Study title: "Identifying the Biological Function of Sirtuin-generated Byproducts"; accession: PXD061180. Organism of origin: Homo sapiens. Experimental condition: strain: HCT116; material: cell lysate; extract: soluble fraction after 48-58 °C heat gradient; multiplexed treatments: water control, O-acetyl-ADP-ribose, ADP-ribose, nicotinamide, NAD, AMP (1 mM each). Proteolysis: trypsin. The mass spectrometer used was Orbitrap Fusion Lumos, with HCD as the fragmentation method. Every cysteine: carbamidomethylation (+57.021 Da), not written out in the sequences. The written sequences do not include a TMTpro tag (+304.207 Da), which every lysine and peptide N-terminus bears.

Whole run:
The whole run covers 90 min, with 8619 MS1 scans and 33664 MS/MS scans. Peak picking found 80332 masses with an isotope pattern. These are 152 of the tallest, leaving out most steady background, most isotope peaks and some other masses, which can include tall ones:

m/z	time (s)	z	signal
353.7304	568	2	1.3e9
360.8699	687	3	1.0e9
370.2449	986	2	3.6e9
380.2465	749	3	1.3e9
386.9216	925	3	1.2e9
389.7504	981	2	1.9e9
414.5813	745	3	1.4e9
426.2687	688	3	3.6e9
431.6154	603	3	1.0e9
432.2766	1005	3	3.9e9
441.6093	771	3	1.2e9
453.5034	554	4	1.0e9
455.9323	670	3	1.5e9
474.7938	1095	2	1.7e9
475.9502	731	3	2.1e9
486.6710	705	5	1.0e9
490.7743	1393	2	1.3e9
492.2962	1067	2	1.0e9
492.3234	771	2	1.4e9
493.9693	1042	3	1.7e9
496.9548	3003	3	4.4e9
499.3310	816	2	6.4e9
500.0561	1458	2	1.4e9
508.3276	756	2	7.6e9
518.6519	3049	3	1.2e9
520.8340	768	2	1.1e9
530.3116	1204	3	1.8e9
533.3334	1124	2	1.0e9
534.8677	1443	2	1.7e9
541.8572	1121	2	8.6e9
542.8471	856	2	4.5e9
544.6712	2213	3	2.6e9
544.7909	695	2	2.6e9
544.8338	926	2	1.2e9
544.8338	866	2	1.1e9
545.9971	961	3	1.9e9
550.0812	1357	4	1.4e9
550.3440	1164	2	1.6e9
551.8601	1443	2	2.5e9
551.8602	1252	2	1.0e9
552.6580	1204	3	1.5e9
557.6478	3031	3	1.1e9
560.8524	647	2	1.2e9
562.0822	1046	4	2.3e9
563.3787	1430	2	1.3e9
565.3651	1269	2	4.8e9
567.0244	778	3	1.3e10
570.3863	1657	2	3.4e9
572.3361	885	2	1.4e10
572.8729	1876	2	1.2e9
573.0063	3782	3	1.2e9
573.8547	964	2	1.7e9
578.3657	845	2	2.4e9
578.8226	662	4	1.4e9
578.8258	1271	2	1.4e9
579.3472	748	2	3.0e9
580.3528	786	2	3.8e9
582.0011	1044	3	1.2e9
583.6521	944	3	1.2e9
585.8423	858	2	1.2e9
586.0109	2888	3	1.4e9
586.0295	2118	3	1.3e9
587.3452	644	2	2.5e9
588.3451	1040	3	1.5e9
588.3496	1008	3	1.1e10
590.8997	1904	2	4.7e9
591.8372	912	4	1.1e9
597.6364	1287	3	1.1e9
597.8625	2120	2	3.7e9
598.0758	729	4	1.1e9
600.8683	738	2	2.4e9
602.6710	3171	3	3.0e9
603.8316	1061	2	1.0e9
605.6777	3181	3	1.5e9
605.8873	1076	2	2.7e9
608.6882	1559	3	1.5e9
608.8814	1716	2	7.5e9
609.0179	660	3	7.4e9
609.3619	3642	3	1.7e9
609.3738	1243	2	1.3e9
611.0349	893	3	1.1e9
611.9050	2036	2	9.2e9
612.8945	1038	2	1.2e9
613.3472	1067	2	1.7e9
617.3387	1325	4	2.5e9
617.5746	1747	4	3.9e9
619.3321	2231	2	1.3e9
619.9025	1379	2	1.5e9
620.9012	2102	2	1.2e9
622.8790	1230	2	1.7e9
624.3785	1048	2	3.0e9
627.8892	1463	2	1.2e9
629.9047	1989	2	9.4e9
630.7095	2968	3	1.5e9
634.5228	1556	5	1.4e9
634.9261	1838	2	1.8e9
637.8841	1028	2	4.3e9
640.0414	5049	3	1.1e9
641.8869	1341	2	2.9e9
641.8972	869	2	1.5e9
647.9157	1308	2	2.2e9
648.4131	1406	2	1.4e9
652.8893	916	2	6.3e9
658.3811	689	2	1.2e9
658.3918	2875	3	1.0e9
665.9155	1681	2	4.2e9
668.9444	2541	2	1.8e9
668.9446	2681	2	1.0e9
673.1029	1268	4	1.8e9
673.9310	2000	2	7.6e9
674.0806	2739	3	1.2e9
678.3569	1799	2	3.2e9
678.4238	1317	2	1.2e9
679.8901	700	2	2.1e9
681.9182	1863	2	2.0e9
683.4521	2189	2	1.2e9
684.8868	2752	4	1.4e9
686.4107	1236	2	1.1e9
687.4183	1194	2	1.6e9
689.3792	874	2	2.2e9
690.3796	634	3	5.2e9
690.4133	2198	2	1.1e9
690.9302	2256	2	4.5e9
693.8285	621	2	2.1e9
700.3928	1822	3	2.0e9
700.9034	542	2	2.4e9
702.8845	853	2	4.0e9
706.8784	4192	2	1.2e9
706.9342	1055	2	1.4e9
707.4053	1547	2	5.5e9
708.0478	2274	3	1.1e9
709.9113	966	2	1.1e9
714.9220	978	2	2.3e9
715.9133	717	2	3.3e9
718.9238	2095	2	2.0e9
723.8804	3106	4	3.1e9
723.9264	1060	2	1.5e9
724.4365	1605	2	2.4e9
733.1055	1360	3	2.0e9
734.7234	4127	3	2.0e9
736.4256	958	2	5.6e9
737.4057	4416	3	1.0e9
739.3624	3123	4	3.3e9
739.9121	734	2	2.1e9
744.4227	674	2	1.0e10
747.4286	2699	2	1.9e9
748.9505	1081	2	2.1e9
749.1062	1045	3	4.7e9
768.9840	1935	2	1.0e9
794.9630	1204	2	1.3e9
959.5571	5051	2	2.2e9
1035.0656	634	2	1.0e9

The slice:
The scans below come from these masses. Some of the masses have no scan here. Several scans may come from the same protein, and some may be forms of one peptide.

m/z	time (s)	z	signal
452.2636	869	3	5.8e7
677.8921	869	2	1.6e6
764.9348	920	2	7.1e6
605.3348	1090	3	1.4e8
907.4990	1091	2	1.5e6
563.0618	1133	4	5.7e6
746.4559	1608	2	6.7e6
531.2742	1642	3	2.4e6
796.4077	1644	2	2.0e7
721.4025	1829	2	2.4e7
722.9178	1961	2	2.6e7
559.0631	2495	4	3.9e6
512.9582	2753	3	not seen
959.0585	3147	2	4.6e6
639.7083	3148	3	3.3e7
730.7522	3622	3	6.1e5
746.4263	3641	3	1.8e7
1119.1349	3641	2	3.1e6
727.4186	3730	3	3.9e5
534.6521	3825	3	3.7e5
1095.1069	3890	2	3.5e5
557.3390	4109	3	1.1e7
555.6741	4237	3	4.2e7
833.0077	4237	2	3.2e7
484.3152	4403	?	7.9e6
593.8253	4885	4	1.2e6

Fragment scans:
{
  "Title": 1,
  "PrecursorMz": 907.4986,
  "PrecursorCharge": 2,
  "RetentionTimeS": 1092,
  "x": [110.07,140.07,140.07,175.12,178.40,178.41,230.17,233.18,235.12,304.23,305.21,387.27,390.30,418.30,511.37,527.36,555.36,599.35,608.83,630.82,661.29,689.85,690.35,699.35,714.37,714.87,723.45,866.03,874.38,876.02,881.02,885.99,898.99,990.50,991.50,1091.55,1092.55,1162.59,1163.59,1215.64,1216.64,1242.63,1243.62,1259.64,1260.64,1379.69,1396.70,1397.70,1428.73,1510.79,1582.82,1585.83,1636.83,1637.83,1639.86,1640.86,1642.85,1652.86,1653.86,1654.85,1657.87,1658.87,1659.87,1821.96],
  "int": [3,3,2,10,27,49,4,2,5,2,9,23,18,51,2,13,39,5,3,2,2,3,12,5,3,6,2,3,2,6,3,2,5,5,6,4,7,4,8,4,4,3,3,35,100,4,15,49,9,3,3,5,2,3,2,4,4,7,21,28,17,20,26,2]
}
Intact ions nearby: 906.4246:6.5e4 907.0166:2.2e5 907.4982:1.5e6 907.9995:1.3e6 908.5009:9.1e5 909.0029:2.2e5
Top hit: IHPATGGYNPDLVR
Probability correct: 0.99
Competing matches: none in contention
Fragment ions: b1 418.30, b2 555.36, y12 1259.64, y3 387.27, a1 390.30, y13 1396.70, a2 527.36, y1 175.12, cleaved tag 305.21, y9 M+1 991.50, y9 990.50, y5 599.35, y11 1162.59, y10 1091.55, b9 M+1 1216.64, b9 1215.64, b11^2+ 714.37, y13-H2O^2+ 689.85, imm. H 110.07, b4 723.45

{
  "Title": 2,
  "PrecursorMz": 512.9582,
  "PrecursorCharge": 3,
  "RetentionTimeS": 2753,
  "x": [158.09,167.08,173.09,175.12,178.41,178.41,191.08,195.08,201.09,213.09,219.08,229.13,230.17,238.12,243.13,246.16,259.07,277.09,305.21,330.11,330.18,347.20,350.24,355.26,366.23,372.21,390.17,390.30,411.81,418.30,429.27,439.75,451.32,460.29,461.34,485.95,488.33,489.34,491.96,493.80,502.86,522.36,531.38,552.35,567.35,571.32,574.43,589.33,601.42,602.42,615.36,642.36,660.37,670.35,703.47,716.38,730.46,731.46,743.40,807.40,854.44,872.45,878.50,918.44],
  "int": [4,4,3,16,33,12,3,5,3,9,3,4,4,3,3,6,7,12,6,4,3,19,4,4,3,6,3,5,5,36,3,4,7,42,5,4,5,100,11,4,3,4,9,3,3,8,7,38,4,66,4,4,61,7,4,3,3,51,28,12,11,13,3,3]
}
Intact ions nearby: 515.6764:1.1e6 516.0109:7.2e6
Top hit: no confident match

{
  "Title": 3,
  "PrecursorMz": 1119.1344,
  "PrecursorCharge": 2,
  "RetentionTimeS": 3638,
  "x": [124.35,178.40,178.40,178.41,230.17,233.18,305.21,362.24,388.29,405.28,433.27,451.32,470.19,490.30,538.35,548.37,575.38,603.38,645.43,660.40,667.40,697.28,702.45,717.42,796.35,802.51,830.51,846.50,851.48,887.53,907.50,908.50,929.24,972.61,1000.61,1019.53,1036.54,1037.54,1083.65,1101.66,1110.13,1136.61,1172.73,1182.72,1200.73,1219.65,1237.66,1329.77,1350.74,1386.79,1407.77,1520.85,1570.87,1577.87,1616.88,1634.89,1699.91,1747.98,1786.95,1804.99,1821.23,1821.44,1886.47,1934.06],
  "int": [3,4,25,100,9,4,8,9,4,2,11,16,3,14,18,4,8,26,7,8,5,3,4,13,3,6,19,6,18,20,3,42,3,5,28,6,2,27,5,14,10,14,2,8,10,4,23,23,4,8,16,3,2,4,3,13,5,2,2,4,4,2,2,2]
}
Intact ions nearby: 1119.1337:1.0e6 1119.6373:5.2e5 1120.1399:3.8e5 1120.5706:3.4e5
Top hit: GAGIGGLGITVEGPSESK
Probability correct: 0.99
Competing matches: none in contention
Fragment ions: y6 908.50, b9 1000.61, y7 1037.54, b4 603.38, y9 1237.66, b12 1329.77, b8 887.53, b7 830.51, y5 851.48, y2 538.35, y11 1407.77, y1 451.32, b3 490.30, b10 1101.66, y8 1136.61, b6 717.42, y14 1634.89, b2 433.27, precursor-H2O^2+ 1110.13, b11 1200.73, b1 362.24, a4 575.38, b13 1386.79, cleaved tag 305.21, b11-H2O 1182.72, b5 660.40, a7 802.51, y7-H2O 1019.53, a9 972.61, b10-H2O 1083.65, y3 667.40, b16 1699.91, y13 1577.87, y9-H2O 1219.65, y10 1350.74, y16 1804.99, y12 1520.85, y14-H2O 1616.88, a11 1172.73, b17 1786.95, a2 405.28, b15 1570.87, y15 1747.98

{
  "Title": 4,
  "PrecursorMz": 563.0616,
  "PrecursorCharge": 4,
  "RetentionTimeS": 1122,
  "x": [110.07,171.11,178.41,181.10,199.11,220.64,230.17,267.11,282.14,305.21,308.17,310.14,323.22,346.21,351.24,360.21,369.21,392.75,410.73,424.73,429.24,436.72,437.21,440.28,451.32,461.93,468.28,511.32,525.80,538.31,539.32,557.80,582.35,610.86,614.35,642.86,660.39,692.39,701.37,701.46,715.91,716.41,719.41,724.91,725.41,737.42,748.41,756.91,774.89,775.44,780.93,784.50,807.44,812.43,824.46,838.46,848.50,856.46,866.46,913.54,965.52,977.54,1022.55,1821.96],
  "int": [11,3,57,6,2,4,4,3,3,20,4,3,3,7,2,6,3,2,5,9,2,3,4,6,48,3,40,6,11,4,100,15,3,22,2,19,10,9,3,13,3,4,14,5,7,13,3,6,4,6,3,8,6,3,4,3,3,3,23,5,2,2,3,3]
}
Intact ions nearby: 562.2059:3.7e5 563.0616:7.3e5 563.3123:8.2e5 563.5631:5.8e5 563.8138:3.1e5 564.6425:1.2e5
Top hit: YAPTEVGLHEM(ox)HIK
Probability correct: 0.99
Competing matches: none in contention
Fragment ions: b2 539.32, y1 451.32, b1 468.28, b5 866.46, y8-CH4SO^2+ 610.86, cleaved tag 305.21, y8^2+ 642.86, y6^2+ 557.80, b4-H2O 719.41, y3 701.46, b4 737.42, imm. H 110.07, y6-CH4SO^2+ 525.80, y9-CH4SO^2+ 660.39, y9^2+ 692.39, y4-CH4SO 784.50, y10-CH4SO^2+ M+1 725.41, internal PT-H2O 181.10, a1 440.28, y11-CH4SO^2+ 775.44, a2 511.32, y11^2+ 807.44, y10^2+ 756.91, y10-CH4SO^2+ 724.91, y5-CH4SO 913.54, internal GLH 308.17, internal GLHE 437.21, b11^2+ 774.89, b10^2+ 701.37, internal GL 171.11, a5 838.46, internal HE 267.11, b7 1022.55, y7-CH4SO^2+ 582.35, y4 848.50, y9^3+ 461.93, y5 977.54, y3^2+ 351.24, internal PT 199.11, y7^2+ 614.35, b6 965.52

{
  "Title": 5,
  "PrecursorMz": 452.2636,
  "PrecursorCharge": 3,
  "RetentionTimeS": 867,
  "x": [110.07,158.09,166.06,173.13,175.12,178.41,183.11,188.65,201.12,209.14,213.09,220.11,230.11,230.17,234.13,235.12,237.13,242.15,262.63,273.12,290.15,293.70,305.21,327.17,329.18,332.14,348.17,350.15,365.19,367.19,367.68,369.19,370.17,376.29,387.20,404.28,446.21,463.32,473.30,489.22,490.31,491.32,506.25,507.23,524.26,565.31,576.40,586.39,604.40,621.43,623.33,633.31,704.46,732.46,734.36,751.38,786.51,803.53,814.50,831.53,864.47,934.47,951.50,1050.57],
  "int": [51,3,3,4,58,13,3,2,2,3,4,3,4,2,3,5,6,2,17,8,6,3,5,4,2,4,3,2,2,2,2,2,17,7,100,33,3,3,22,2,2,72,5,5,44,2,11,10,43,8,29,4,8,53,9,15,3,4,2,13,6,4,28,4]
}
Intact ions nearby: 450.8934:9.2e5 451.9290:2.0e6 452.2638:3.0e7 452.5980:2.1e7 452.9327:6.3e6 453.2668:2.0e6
Top hit: VSLQVHPDR
Probability correct: 0.99
Competing matches: none in contention
Fragment ions: y3 387.20, b2 491.32, y1 175.12, b4 732.46, imm. H 110.07, y4 524.26, b3 604.40, b1 404.28, y5 623.33, y8 951.50, b2-H2O 473.30, y4^2+ 262.63, y3-NH3 370.17, y6 751.38, b5 831.53, a3 576.40, b3-H2O 586.39, y6-NH3 734.36, a4 704.46, y2-NH3 273.12, a1 376.29, y7 864.47, y2 290.15, internal VH 237.13, cleaved tag 305.21, internal HP 235.12, y4-NH3 507.23, y4-H2O 506.25, y8-NH3 934.47, internal SL-CO 173.13, internal PD 213.09, a5 803.53, a2 463.32, internal VH-CO 209.14, internal SL-H2O 183.11, y1-NH3 158.09, internal SLQ 329.18, y6-NH3^2+ 367.68, internal QVH 365.19, internal HPD 350.15, y3-H2O 369.19, internal LQ 242.15, y6-H2O^2+ 367.19, b5-NH3 814.50, internal SL 201.12

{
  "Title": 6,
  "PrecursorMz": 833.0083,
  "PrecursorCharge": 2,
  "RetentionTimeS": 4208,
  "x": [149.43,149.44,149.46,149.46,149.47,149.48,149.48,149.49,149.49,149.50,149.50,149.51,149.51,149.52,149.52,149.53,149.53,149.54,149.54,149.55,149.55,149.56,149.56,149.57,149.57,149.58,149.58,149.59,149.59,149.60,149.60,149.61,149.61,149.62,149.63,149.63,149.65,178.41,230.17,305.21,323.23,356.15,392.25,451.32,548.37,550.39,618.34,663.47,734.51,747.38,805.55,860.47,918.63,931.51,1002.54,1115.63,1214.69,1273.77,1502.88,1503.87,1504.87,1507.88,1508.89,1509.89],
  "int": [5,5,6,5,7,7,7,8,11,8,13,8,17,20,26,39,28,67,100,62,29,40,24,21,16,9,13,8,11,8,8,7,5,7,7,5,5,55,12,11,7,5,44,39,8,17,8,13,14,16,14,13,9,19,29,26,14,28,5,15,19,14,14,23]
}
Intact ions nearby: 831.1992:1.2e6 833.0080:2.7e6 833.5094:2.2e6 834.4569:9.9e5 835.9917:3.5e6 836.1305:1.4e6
Top hit: SPEELAALVK
Probability correct: 0.99
Competing matches: none in contention
Fragment ions: b1 392.25, y1 451.32, b7 1002.54, y9 1273.77, b8 1115.63, b6 931.51, y2 550.39, b4 747.38, b9 1214.69, y4 734.51, y5 805.55, y3 663.47, b5 860.47, cleaved tag 305.21, y6 918.63, b3 618.34, internal PEE 356.15

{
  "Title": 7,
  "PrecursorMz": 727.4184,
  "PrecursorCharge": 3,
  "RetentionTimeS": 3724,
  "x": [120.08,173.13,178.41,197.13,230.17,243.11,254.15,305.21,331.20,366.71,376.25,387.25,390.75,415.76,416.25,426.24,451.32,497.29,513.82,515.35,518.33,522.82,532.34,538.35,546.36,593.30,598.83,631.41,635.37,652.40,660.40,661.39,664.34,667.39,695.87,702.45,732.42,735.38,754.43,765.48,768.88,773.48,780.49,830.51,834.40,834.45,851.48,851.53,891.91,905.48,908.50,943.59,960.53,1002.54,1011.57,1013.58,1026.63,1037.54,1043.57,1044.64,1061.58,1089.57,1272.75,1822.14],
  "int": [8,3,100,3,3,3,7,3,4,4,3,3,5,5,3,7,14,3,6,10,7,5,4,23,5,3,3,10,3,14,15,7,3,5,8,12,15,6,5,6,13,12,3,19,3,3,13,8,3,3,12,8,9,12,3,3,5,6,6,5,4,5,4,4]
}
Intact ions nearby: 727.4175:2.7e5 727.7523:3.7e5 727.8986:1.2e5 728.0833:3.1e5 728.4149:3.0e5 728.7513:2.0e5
Against scan 3, the neutral mass is about 57.02 Da lighter. Recurring here: that scan's y1, y2, y3, y5, y6 and y7. Moved by the same mass: that scan's b2 to 376.25 (b1 here), b4 to 546.36 (b3 here), b6 to 660.40 (b5 here), b7 to 773.48 (b6 here), b8 to 830.51 (b7 here).
Top hit: AGIGGLGITVEGPSESK
Probability correct: 0.99
Competing matches: none in contention
Fragment ions: y2 538.35, b7 830.51, b5 660.40, y1 451.32, y5 851.48, y6 908.50, b6 773.48, y11-NH3^2+ 695.87, b8 943.59, y5^2+ 426.24, y7 1037.54, y4 754.43, y3 667.39, b9 1044.64, b9-H2O 1026.63, b3 546.36, b11 1272.75, cleaved tag 305.21, b1 376.25, y5-NH3 834.45

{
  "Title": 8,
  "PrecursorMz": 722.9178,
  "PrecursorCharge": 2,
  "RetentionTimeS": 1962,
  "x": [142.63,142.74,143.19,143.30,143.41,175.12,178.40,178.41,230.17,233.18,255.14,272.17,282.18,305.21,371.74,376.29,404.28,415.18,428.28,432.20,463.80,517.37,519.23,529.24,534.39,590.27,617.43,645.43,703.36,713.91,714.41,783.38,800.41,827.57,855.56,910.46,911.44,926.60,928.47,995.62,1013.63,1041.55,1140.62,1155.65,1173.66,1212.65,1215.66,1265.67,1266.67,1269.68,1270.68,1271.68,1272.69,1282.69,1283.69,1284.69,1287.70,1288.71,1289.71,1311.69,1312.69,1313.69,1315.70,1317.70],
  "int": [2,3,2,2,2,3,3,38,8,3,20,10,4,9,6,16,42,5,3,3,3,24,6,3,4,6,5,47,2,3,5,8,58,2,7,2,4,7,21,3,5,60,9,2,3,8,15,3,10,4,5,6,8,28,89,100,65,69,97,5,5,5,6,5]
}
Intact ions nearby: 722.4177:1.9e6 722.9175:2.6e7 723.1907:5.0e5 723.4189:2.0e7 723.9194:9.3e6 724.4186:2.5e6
Top hit: VLQPLASCPR
Probability correct: 0.99
Competing matches: none in contention
Fragment ions: y9 1041.55, y7 800.41, b3 645.43, b1 404.28, b2 517.37, y8 928.47, y2-NH3 255.14, a1 376.29, y2 272.17, cleaved tag 305.21, y7-NH3 783.38, b5 855.56, b6 926.60, y5 590.27, y4 519.23, a3 617.43, b7 1013.63, precursor-NH3^2+ 714.41, y3-NH3 415.18, y8-NH3 911.44, internal PLA 282.18, precursor-H2O^2+ 713.91, b8 1173.66, y3 432.20, b7-H2O 995.62, internal PLASC 529.24, y1 175.12, y8-H2O 910.46, b8-H2O 1155.65, y6 703.36, a5 827.57

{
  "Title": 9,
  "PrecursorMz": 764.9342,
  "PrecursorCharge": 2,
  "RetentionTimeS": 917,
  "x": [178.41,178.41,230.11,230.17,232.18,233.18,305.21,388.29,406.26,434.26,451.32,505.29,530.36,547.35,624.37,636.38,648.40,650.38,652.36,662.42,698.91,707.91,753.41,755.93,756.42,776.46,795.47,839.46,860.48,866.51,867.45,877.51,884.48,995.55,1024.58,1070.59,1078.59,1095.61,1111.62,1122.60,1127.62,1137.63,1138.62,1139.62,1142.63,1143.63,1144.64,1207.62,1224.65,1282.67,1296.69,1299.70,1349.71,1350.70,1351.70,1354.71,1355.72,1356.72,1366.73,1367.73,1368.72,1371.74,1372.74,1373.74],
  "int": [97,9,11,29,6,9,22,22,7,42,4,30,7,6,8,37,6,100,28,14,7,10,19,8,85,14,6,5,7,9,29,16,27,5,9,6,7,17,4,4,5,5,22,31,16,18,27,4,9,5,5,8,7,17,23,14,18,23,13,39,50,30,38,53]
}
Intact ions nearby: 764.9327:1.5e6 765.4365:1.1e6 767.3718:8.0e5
Top hit: EAFTNKPN
Probability correct: 0.99
Competing matches: none in contention
Fragment ions: b6^2+ 650.38, precursor-NH3^2+ 756.42, b1 434.26, b2 505.29, b5 867.45, b3 652.36, cleaved tag 305.21, b4 753.41, y7 1095.61, y5 877.51, y3 662.42, y4 776.46, y2 230.11, y6 1024.58, precursor-H2O^2+ 755.93, a3 624.37, b7^2+ 698.91, a1 406.26, y7-NH3 1078.59, y5-NH3 860.48, internal TNK 648.40, internal FTNK 795.47, a5 839.46

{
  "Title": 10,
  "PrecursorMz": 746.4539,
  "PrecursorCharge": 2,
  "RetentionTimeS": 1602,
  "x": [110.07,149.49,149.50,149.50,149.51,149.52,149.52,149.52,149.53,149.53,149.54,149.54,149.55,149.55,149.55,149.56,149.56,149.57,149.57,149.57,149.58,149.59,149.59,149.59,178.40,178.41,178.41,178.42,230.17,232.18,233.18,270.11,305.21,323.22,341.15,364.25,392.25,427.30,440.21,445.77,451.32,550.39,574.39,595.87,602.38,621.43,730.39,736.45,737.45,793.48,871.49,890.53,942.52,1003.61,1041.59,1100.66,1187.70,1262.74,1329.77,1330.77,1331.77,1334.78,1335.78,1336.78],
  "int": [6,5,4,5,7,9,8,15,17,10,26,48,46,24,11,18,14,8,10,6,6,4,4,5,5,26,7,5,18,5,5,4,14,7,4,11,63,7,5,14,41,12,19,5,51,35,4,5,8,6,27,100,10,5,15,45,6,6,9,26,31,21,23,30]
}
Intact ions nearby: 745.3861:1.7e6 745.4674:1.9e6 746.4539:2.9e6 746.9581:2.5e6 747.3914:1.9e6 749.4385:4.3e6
Top hit: SPLPGDAVK
Probability correct: 0.99
Competing matches: none in contention
Fragment ions: y6 890.53, b1 392.25, b3 602.38, y8 1100.66, y1 451.32, y3 621.43, b6 871.49, a3 574.39, b8 1041.59, cleaved tag 305.21, y6^2+ 445.77, y2 550.39, a1 364.25, b7 942.52, precursor-H2O^2+ 737.45, y5 793.48, y7 1003.61, internal PGDAV 440.21, y4 736.45, internal PGD 270.11, internal PGDA 341.15

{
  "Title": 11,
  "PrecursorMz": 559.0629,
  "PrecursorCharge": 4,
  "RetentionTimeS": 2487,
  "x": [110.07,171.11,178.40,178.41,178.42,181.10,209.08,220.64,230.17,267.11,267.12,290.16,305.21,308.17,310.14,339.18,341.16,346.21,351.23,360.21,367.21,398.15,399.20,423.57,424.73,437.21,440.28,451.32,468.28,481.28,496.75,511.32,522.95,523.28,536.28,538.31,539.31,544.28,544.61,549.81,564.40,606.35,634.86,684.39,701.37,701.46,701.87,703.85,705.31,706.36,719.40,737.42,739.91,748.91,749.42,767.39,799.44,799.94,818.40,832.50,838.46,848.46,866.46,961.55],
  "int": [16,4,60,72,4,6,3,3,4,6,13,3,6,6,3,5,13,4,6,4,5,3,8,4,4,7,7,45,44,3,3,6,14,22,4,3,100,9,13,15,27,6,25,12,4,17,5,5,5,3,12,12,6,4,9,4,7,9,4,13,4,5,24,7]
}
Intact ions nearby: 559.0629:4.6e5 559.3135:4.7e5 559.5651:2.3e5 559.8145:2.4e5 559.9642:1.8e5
Relative to scan 4, the neutral mass is about 15.99 Da lighter. Recurring here: that scan's b1, b2, b4, b5, b10^2+, y1, y3 and y3^2+. Shifted by that mass, divided by the ion's charge: scan 4's y4 to 832.50, y5 to 961.55, y6^2+ to 549.81, y7^2+ to 606.35, y8^2+ to 634.86.
Top hit: YAPTEVGLHEMHIK
Probability correct: 0.99
Competing matches: none in contention
Fragment ions: b2 539.31, y1 451.32, b1 468.28, y2 564.40, y8^2+ 634.86, b5 866.46, y3 701.46, imm. H 110.07, y6^2+ 549.81, y4 832.50, y9^2+ 684.39, b4-H2O 719.40, b4 737.42, y11^2+ M+1 799.94, a1 440.28, internal GLHE 437.21, y5 961.55, y11^2+ 799.44, cleaved tag 305.21, a2 511.32, internal HE 267.11, y3^2+ 351.23, y7^2+ 606.35, y10-H2O^2+ 739.91, internal GLH 308.17, b5-H2O 848.46, b10^2+ M+1 701.87, y10^2+ 748.91, a5 838.46, b10^2+ 701.37, y8^3+ 423.57, internal GL 171.11, y5^2+ 481.28, internal HEM 398.15

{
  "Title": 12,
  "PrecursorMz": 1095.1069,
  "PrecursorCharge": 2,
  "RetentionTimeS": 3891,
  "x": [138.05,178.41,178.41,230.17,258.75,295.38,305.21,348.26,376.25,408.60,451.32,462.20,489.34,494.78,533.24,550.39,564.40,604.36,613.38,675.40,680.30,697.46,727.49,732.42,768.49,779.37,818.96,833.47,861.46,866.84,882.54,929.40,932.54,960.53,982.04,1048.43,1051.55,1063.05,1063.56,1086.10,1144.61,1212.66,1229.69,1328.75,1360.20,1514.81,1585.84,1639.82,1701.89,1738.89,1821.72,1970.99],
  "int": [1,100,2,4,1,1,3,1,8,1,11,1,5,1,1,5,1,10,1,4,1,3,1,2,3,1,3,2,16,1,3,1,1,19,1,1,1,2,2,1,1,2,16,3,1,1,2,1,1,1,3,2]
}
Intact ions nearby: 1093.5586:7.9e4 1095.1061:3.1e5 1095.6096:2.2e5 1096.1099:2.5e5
Top hit: AIDAGEVPSYNAFVK
Probability correct: 0.99
Competing matches: none in contention
Fragment ions: b7 960.53, b6 861.46, y8 1229.69, y1 451.32, b3 604.36, b1 376.25, y2 550.39, b2 489.34, b4 675.40, y3 697.46, y4 768.49, y5 882.54, cleaved tag 305.21, y9 1328.75, y8-NH3 1212.66, b5 732.42, y12 1585.84, a6 833.47, internal PSYN 462.20, a7 932.54, internal PSYNA 533.24, precursor-H2O^2+ 1086.10, b13 1639.82, a1 348.26, y11 1514.81, b14 1738.89, b9 1144.61, internal PSYNAF 680.30

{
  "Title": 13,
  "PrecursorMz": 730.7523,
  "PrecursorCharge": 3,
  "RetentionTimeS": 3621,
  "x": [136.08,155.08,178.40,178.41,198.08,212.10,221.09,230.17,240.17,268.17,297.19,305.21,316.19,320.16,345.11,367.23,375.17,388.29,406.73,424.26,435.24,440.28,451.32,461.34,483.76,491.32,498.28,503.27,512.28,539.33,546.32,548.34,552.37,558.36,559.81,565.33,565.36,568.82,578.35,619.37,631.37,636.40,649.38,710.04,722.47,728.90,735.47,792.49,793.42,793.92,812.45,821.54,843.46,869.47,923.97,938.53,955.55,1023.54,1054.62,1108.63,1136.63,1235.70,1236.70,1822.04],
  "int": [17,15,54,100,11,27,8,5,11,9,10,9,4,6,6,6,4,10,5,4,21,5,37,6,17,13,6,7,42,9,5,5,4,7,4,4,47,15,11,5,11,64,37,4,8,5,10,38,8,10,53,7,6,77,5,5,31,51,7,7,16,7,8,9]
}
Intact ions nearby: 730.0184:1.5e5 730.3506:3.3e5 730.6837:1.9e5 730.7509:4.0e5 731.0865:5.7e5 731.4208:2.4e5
Top hit: SVSAYGPGLVYGVANK
Probability correct: 0.99
Competing matches: none in contention
Fragment ions: b6 869.47, y3 636.40, b5 812.45, b8 1023.54, y2 565.36, y5 792.49, b4 649.38, y1 451.32, y6 955.55, internal GPG 212.10, imm. Y 136.08, b9 1136.63, internal GP 155.08, b2 491.32, b3 578.35, b4-H2O 631.37, y4 735.47, internal PGL 268.17, cleaved tag 305.21, b10 M+1 1236.70, internal YG 221.09, y7 1054.62, b10 1235.70, a9 1108.63, internal VYG 320.16, internal PGLV 367.23, y3-NH3 619.37, y2-NH3 548.34, y6-NH3 938.53, internal YGPG 375.17

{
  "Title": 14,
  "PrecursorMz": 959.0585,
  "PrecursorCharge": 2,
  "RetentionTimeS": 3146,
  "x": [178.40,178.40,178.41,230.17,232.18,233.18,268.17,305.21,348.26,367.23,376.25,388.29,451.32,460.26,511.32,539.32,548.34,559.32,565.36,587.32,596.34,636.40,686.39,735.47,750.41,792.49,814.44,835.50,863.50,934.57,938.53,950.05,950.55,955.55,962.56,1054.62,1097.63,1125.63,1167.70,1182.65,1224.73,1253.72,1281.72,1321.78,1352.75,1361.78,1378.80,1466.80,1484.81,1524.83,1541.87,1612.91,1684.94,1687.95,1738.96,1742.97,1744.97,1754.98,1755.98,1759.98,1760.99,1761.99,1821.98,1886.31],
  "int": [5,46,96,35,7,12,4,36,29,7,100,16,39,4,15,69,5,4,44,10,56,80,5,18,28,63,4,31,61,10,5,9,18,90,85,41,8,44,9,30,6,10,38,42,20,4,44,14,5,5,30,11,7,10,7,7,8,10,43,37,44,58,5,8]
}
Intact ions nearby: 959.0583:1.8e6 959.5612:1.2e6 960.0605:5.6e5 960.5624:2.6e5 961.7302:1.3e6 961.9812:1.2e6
Relative to scan 13, this peptide measures about 273.13 Da lighter. The peaks in common include scan 13's y1, y2, y3, y4, y5, y6 and y7. Moved by the same mass: that scan's b4 to 376.25 (b1 here), b5 to 539.32 (b2 here), b6 to 596.34 (b3 here), b8 to 750.41 (b5 here), b9 to 863.50 (b6 here).
Top hit: AYGPGLVYGVANK
Probability correct: 0.99
Competing matches: none in contention
Fragment ions: b1 376.25, y6 955.55, b7 962.56, y3 636.40, b2 539.32, y5 792.49, b6 863.50, b3 596.34, y11 1378.80, b8 1125.63, y2 565.36, y10 1321.78, y7 1054.62, y1 451.32, b10 1281.72, cleaved tag 305.21, a6 835.50, b9 1182.65, y12 1541.87, a1 348.26, b5 750.41, b11 1352.75, y4 735.47, precursor-NH3^2+ 950.55, a2 511.32, b12 1466.80, a7 934.57, internal PGLVYG 587.32, a10 1253.72, precursor-H2O^2+ 950.05, y8 1167.70, a8 1097.63, internal PGLV 367.23, y9 1224.73, y12-NH3 1524.83, y2-NH3 548.34, y6-NH3 938.53, internal PGL 268.17, y11-NH3 1361.78

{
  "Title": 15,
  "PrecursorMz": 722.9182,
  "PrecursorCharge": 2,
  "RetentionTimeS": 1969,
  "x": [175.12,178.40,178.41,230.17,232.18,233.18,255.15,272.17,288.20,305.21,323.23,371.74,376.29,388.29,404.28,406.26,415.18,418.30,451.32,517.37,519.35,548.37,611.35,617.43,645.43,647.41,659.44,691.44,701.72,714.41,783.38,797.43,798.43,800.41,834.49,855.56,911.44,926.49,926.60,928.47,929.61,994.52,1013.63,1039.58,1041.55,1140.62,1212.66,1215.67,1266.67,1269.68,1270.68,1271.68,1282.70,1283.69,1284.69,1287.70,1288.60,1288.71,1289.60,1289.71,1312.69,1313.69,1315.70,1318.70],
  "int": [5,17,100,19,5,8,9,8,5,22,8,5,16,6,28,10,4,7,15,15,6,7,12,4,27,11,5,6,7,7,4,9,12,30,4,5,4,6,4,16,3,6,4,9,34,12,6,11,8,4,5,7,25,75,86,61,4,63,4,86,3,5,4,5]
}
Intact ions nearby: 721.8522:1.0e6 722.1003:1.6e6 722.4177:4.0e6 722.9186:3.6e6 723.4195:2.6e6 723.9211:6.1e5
Same precursor as scan 8 and at about the same time. Recurring here: scan 8's b5, b6, b7, y1, y2, y7, y8 and y9.
Top hit: VLQPLASCPR
Probability correct: 0.99
Competing matches: none in contention
Fragment ions: y9 1041.55, y7 800.41, b1 404.28, b3 645.43, cleaved tag 305.21, a1 376.29, y8 928.47, b2 517.37, y2-NH3 255.15, y2 272.17, precursor-NH3^2+ 714.41, y1 175.12, b5 855.56, y7-NH3 783.38, b7 1013.63, b6 926.60, y8-NH3 911.44, y3-NH3 415.18, a3 617.43

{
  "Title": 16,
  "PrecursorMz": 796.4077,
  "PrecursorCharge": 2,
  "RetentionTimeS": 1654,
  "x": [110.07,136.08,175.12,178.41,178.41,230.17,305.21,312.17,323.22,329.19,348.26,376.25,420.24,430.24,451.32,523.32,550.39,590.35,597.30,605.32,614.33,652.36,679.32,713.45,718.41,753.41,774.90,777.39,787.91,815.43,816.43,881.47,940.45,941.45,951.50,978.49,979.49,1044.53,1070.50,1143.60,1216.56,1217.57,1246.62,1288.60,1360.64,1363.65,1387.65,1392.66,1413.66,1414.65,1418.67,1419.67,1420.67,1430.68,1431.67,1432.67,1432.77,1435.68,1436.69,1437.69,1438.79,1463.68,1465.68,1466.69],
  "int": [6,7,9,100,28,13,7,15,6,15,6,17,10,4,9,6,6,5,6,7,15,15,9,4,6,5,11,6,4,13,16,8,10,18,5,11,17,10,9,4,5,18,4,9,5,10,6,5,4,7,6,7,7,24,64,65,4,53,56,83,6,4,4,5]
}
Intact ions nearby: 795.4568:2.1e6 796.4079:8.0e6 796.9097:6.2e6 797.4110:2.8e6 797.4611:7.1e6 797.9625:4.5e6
Top hit: AFEYYPSTPGR
Probability correct: 0.99
Competing matches: none in contention
Fragment ions: b1 376.25, b3 652.36, y3-NH3 312.17, y3 329.19, y6 614.33, b4 815.43, b5 978.49, y8 940.45, y1 175.12, cleaved tag 305.21, imm. Y 136.08, y7 777.39, a1 348.26, b2 523.32, y6-NH3 597.30, y10 1216.56, y4 430.24

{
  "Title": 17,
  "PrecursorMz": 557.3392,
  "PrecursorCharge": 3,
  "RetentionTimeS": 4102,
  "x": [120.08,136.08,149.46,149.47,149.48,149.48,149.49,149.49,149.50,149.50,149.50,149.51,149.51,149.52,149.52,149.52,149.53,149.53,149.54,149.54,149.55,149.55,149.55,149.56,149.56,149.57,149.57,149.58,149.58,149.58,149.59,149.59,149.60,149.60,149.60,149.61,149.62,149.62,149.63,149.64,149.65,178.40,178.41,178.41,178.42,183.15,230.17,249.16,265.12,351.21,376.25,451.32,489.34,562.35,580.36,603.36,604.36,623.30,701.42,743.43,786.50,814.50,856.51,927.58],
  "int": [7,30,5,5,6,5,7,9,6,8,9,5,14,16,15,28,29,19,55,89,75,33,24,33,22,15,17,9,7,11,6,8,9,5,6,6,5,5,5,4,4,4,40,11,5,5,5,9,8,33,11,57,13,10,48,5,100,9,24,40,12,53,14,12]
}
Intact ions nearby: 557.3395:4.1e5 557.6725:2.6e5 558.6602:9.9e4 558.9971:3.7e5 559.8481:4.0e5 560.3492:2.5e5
Top hit: ALDPLLYEK
Probability correct: 0.99
Competing matches: none in contention
Fragment ions: b3 604.36, y1 451.32, b5 814.50, y2 580.36, y3 743.43, imm. Y 136.08, b4 701.42, y4 856.51, b2 489.34, a5 786.50, b6 927.58, b1 376.25, y2-H2O 562.35

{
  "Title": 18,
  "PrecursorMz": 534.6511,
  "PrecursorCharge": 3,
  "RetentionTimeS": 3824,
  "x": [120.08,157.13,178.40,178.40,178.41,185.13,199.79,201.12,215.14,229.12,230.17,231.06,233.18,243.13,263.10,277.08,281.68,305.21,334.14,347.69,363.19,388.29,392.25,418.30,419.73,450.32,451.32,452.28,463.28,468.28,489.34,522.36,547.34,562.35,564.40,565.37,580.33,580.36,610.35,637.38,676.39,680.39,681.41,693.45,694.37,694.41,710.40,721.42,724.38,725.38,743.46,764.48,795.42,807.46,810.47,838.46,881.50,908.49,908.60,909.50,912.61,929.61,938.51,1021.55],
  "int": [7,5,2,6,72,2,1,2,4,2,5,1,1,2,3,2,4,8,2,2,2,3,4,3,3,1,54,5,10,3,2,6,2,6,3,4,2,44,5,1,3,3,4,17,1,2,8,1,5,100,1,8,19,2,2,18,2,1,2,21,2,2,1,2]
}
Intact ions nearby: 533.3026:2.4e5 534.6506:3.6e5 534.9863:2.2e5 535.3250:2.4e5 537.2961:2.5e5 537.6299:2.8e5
Top hit: SAFDIALEK
Probability correct: 0.99
Competing matches: none in contention
Fragment ions: b4 725.38, y1 451.32, y2 580.36, b6 909.50, b5 838.46, y3 693.45, b2 463.28, y4 764.48, cleaved tag 305.21, imm. F 120.08, y2-H2O 562.35, b3 610.35, internal IA-CO 157.13, internal LE-CO 215.14, y2-H2O^2+ 281.68, b1 392.25, internal FD 263.10, internal DI-CO 201.12, internal AFD 334.14, internal IA 185.13, a5 810.47, internal DI 229.12, internal LE 243.13, a6 881.50

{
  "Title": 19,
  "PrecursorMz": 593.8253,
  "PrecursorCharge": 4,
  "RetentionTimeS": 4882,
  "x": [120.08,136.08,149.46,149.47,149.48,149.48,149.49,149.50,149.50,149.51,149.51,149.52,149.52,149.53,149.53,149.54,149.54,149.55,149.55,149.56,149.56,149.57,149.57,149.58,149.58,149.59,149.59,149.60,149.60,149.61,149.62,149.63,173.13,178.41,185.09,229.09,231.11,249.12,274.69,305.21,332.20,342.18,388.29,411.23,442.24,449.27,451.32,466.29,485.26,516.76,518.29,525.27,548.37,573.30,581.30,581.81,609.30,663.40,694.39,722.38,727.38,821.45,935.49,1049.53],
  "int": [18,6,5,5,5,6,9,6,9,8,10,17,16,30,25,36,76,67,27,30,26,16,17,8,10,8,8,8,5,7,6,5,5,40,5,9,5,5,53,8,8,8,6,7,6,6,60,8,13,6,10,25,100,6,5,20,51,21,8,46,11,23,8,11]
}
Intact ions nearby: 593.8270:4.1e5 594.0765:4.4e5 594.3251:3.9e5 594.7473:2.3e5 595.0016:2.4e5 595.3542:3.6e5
Top hit: SGCIVNNLAEFTVDPK
Probability correct: 0.99
Competing matches: none in contention
Fragment ions: y2 548.37, y1 451.32, y2^2+ 274.69, b3 609.30, b4 722.38, b5 821.45, y3 663.40, imm. F 120.08, b7 1049.53, a4 694.39, b6 935.49, cleaved tag 305.21, y3^2+ 332.20, internal NNL 342.18, b2 449.27, a3 581.30

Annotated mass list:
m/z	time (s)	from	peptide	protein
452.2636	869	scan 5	VSLQVHPDR	DNAJC9
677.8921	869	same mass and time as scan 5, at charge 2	VSLQVHPDR	DNAJC9
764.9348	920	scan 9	EAFTNKPN	FLNB
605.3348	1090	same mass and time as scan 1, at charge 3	IHPATGGYNPDLVR	FLNB
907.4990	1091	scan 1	IHPATGGYNPDLVR	FLNB
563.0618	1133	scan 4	YAPTEVGLHEM(ox)HIK	FLNB
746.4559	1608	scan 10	SPLPGDAVK	FLNB
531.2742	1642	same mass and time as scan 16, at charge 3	AFEYYPSTPGR	FLNB
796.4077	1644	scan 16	AFEYYPSTPGR	FLNB
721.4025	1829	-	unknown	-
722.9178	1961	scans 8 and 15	VLQPLASCPR	RABGGTA
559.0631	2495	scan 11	YAPTEVGLHEMHIK	FLNB
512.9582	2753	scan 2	unknown	-
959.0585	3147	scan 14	AYGPGLVYGVANK	FLNB
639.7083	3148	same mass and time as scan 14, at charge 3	AYGPGLVYGVANK	FLNB
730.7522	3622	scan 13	SVSAYGPGLVYGVANK	FLNB
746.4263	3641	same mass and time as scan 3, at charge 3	GAGIGGLGITVEGPSESK	FLNB
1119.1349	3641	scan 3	GAGIGGLGITVEGPSESK	FLNB
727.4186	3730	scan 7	AGIGGLGITVEGPSESK	FLNB
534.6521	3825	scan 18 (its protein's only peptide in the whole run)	SAFDIALEK	GABPB2 (rests on one peptide)
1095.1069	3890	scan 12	AIDAGEVPSYNAFVK	DNAJC9
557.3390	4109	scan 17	ALDPLLYEK	RABGGTA
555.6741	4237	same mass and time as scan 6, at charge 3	SPEELAALVK	RABGGTA
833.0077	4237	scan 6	SPEELAALVK	RABGGTA
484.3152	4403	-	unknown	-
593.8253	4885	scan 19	SGCIVNNLAEFTVDPK	FLNB

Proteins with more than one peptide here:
- Scans 1, 3, 4, 7, 9, 10, 11, 13, 14, 16 and 19: 10 peptides of Filamin-B (FLNB, O75369). These scans cover residues 512-522, 636-649, 658-673, 886-894, 1340-1347, 1355-1372, 1788-1801 and 1823-1838 of its 2602 residues.
- Scans 5 and 12: 2 peptides of DnaJ homolog subfamily C member 9 (DNAJC9, Q8WXX5). These scans cover residues 38-46 and 166-180 of its 260 residues.
- Scans 6, 8, 15 and 17: 3 peptides of Geranylgeranyl transferase type-2 subunit alpha (RABGGTA, Q92696). These scans cover residues 81-90, 394-402 and 525-534 of its 567 residues.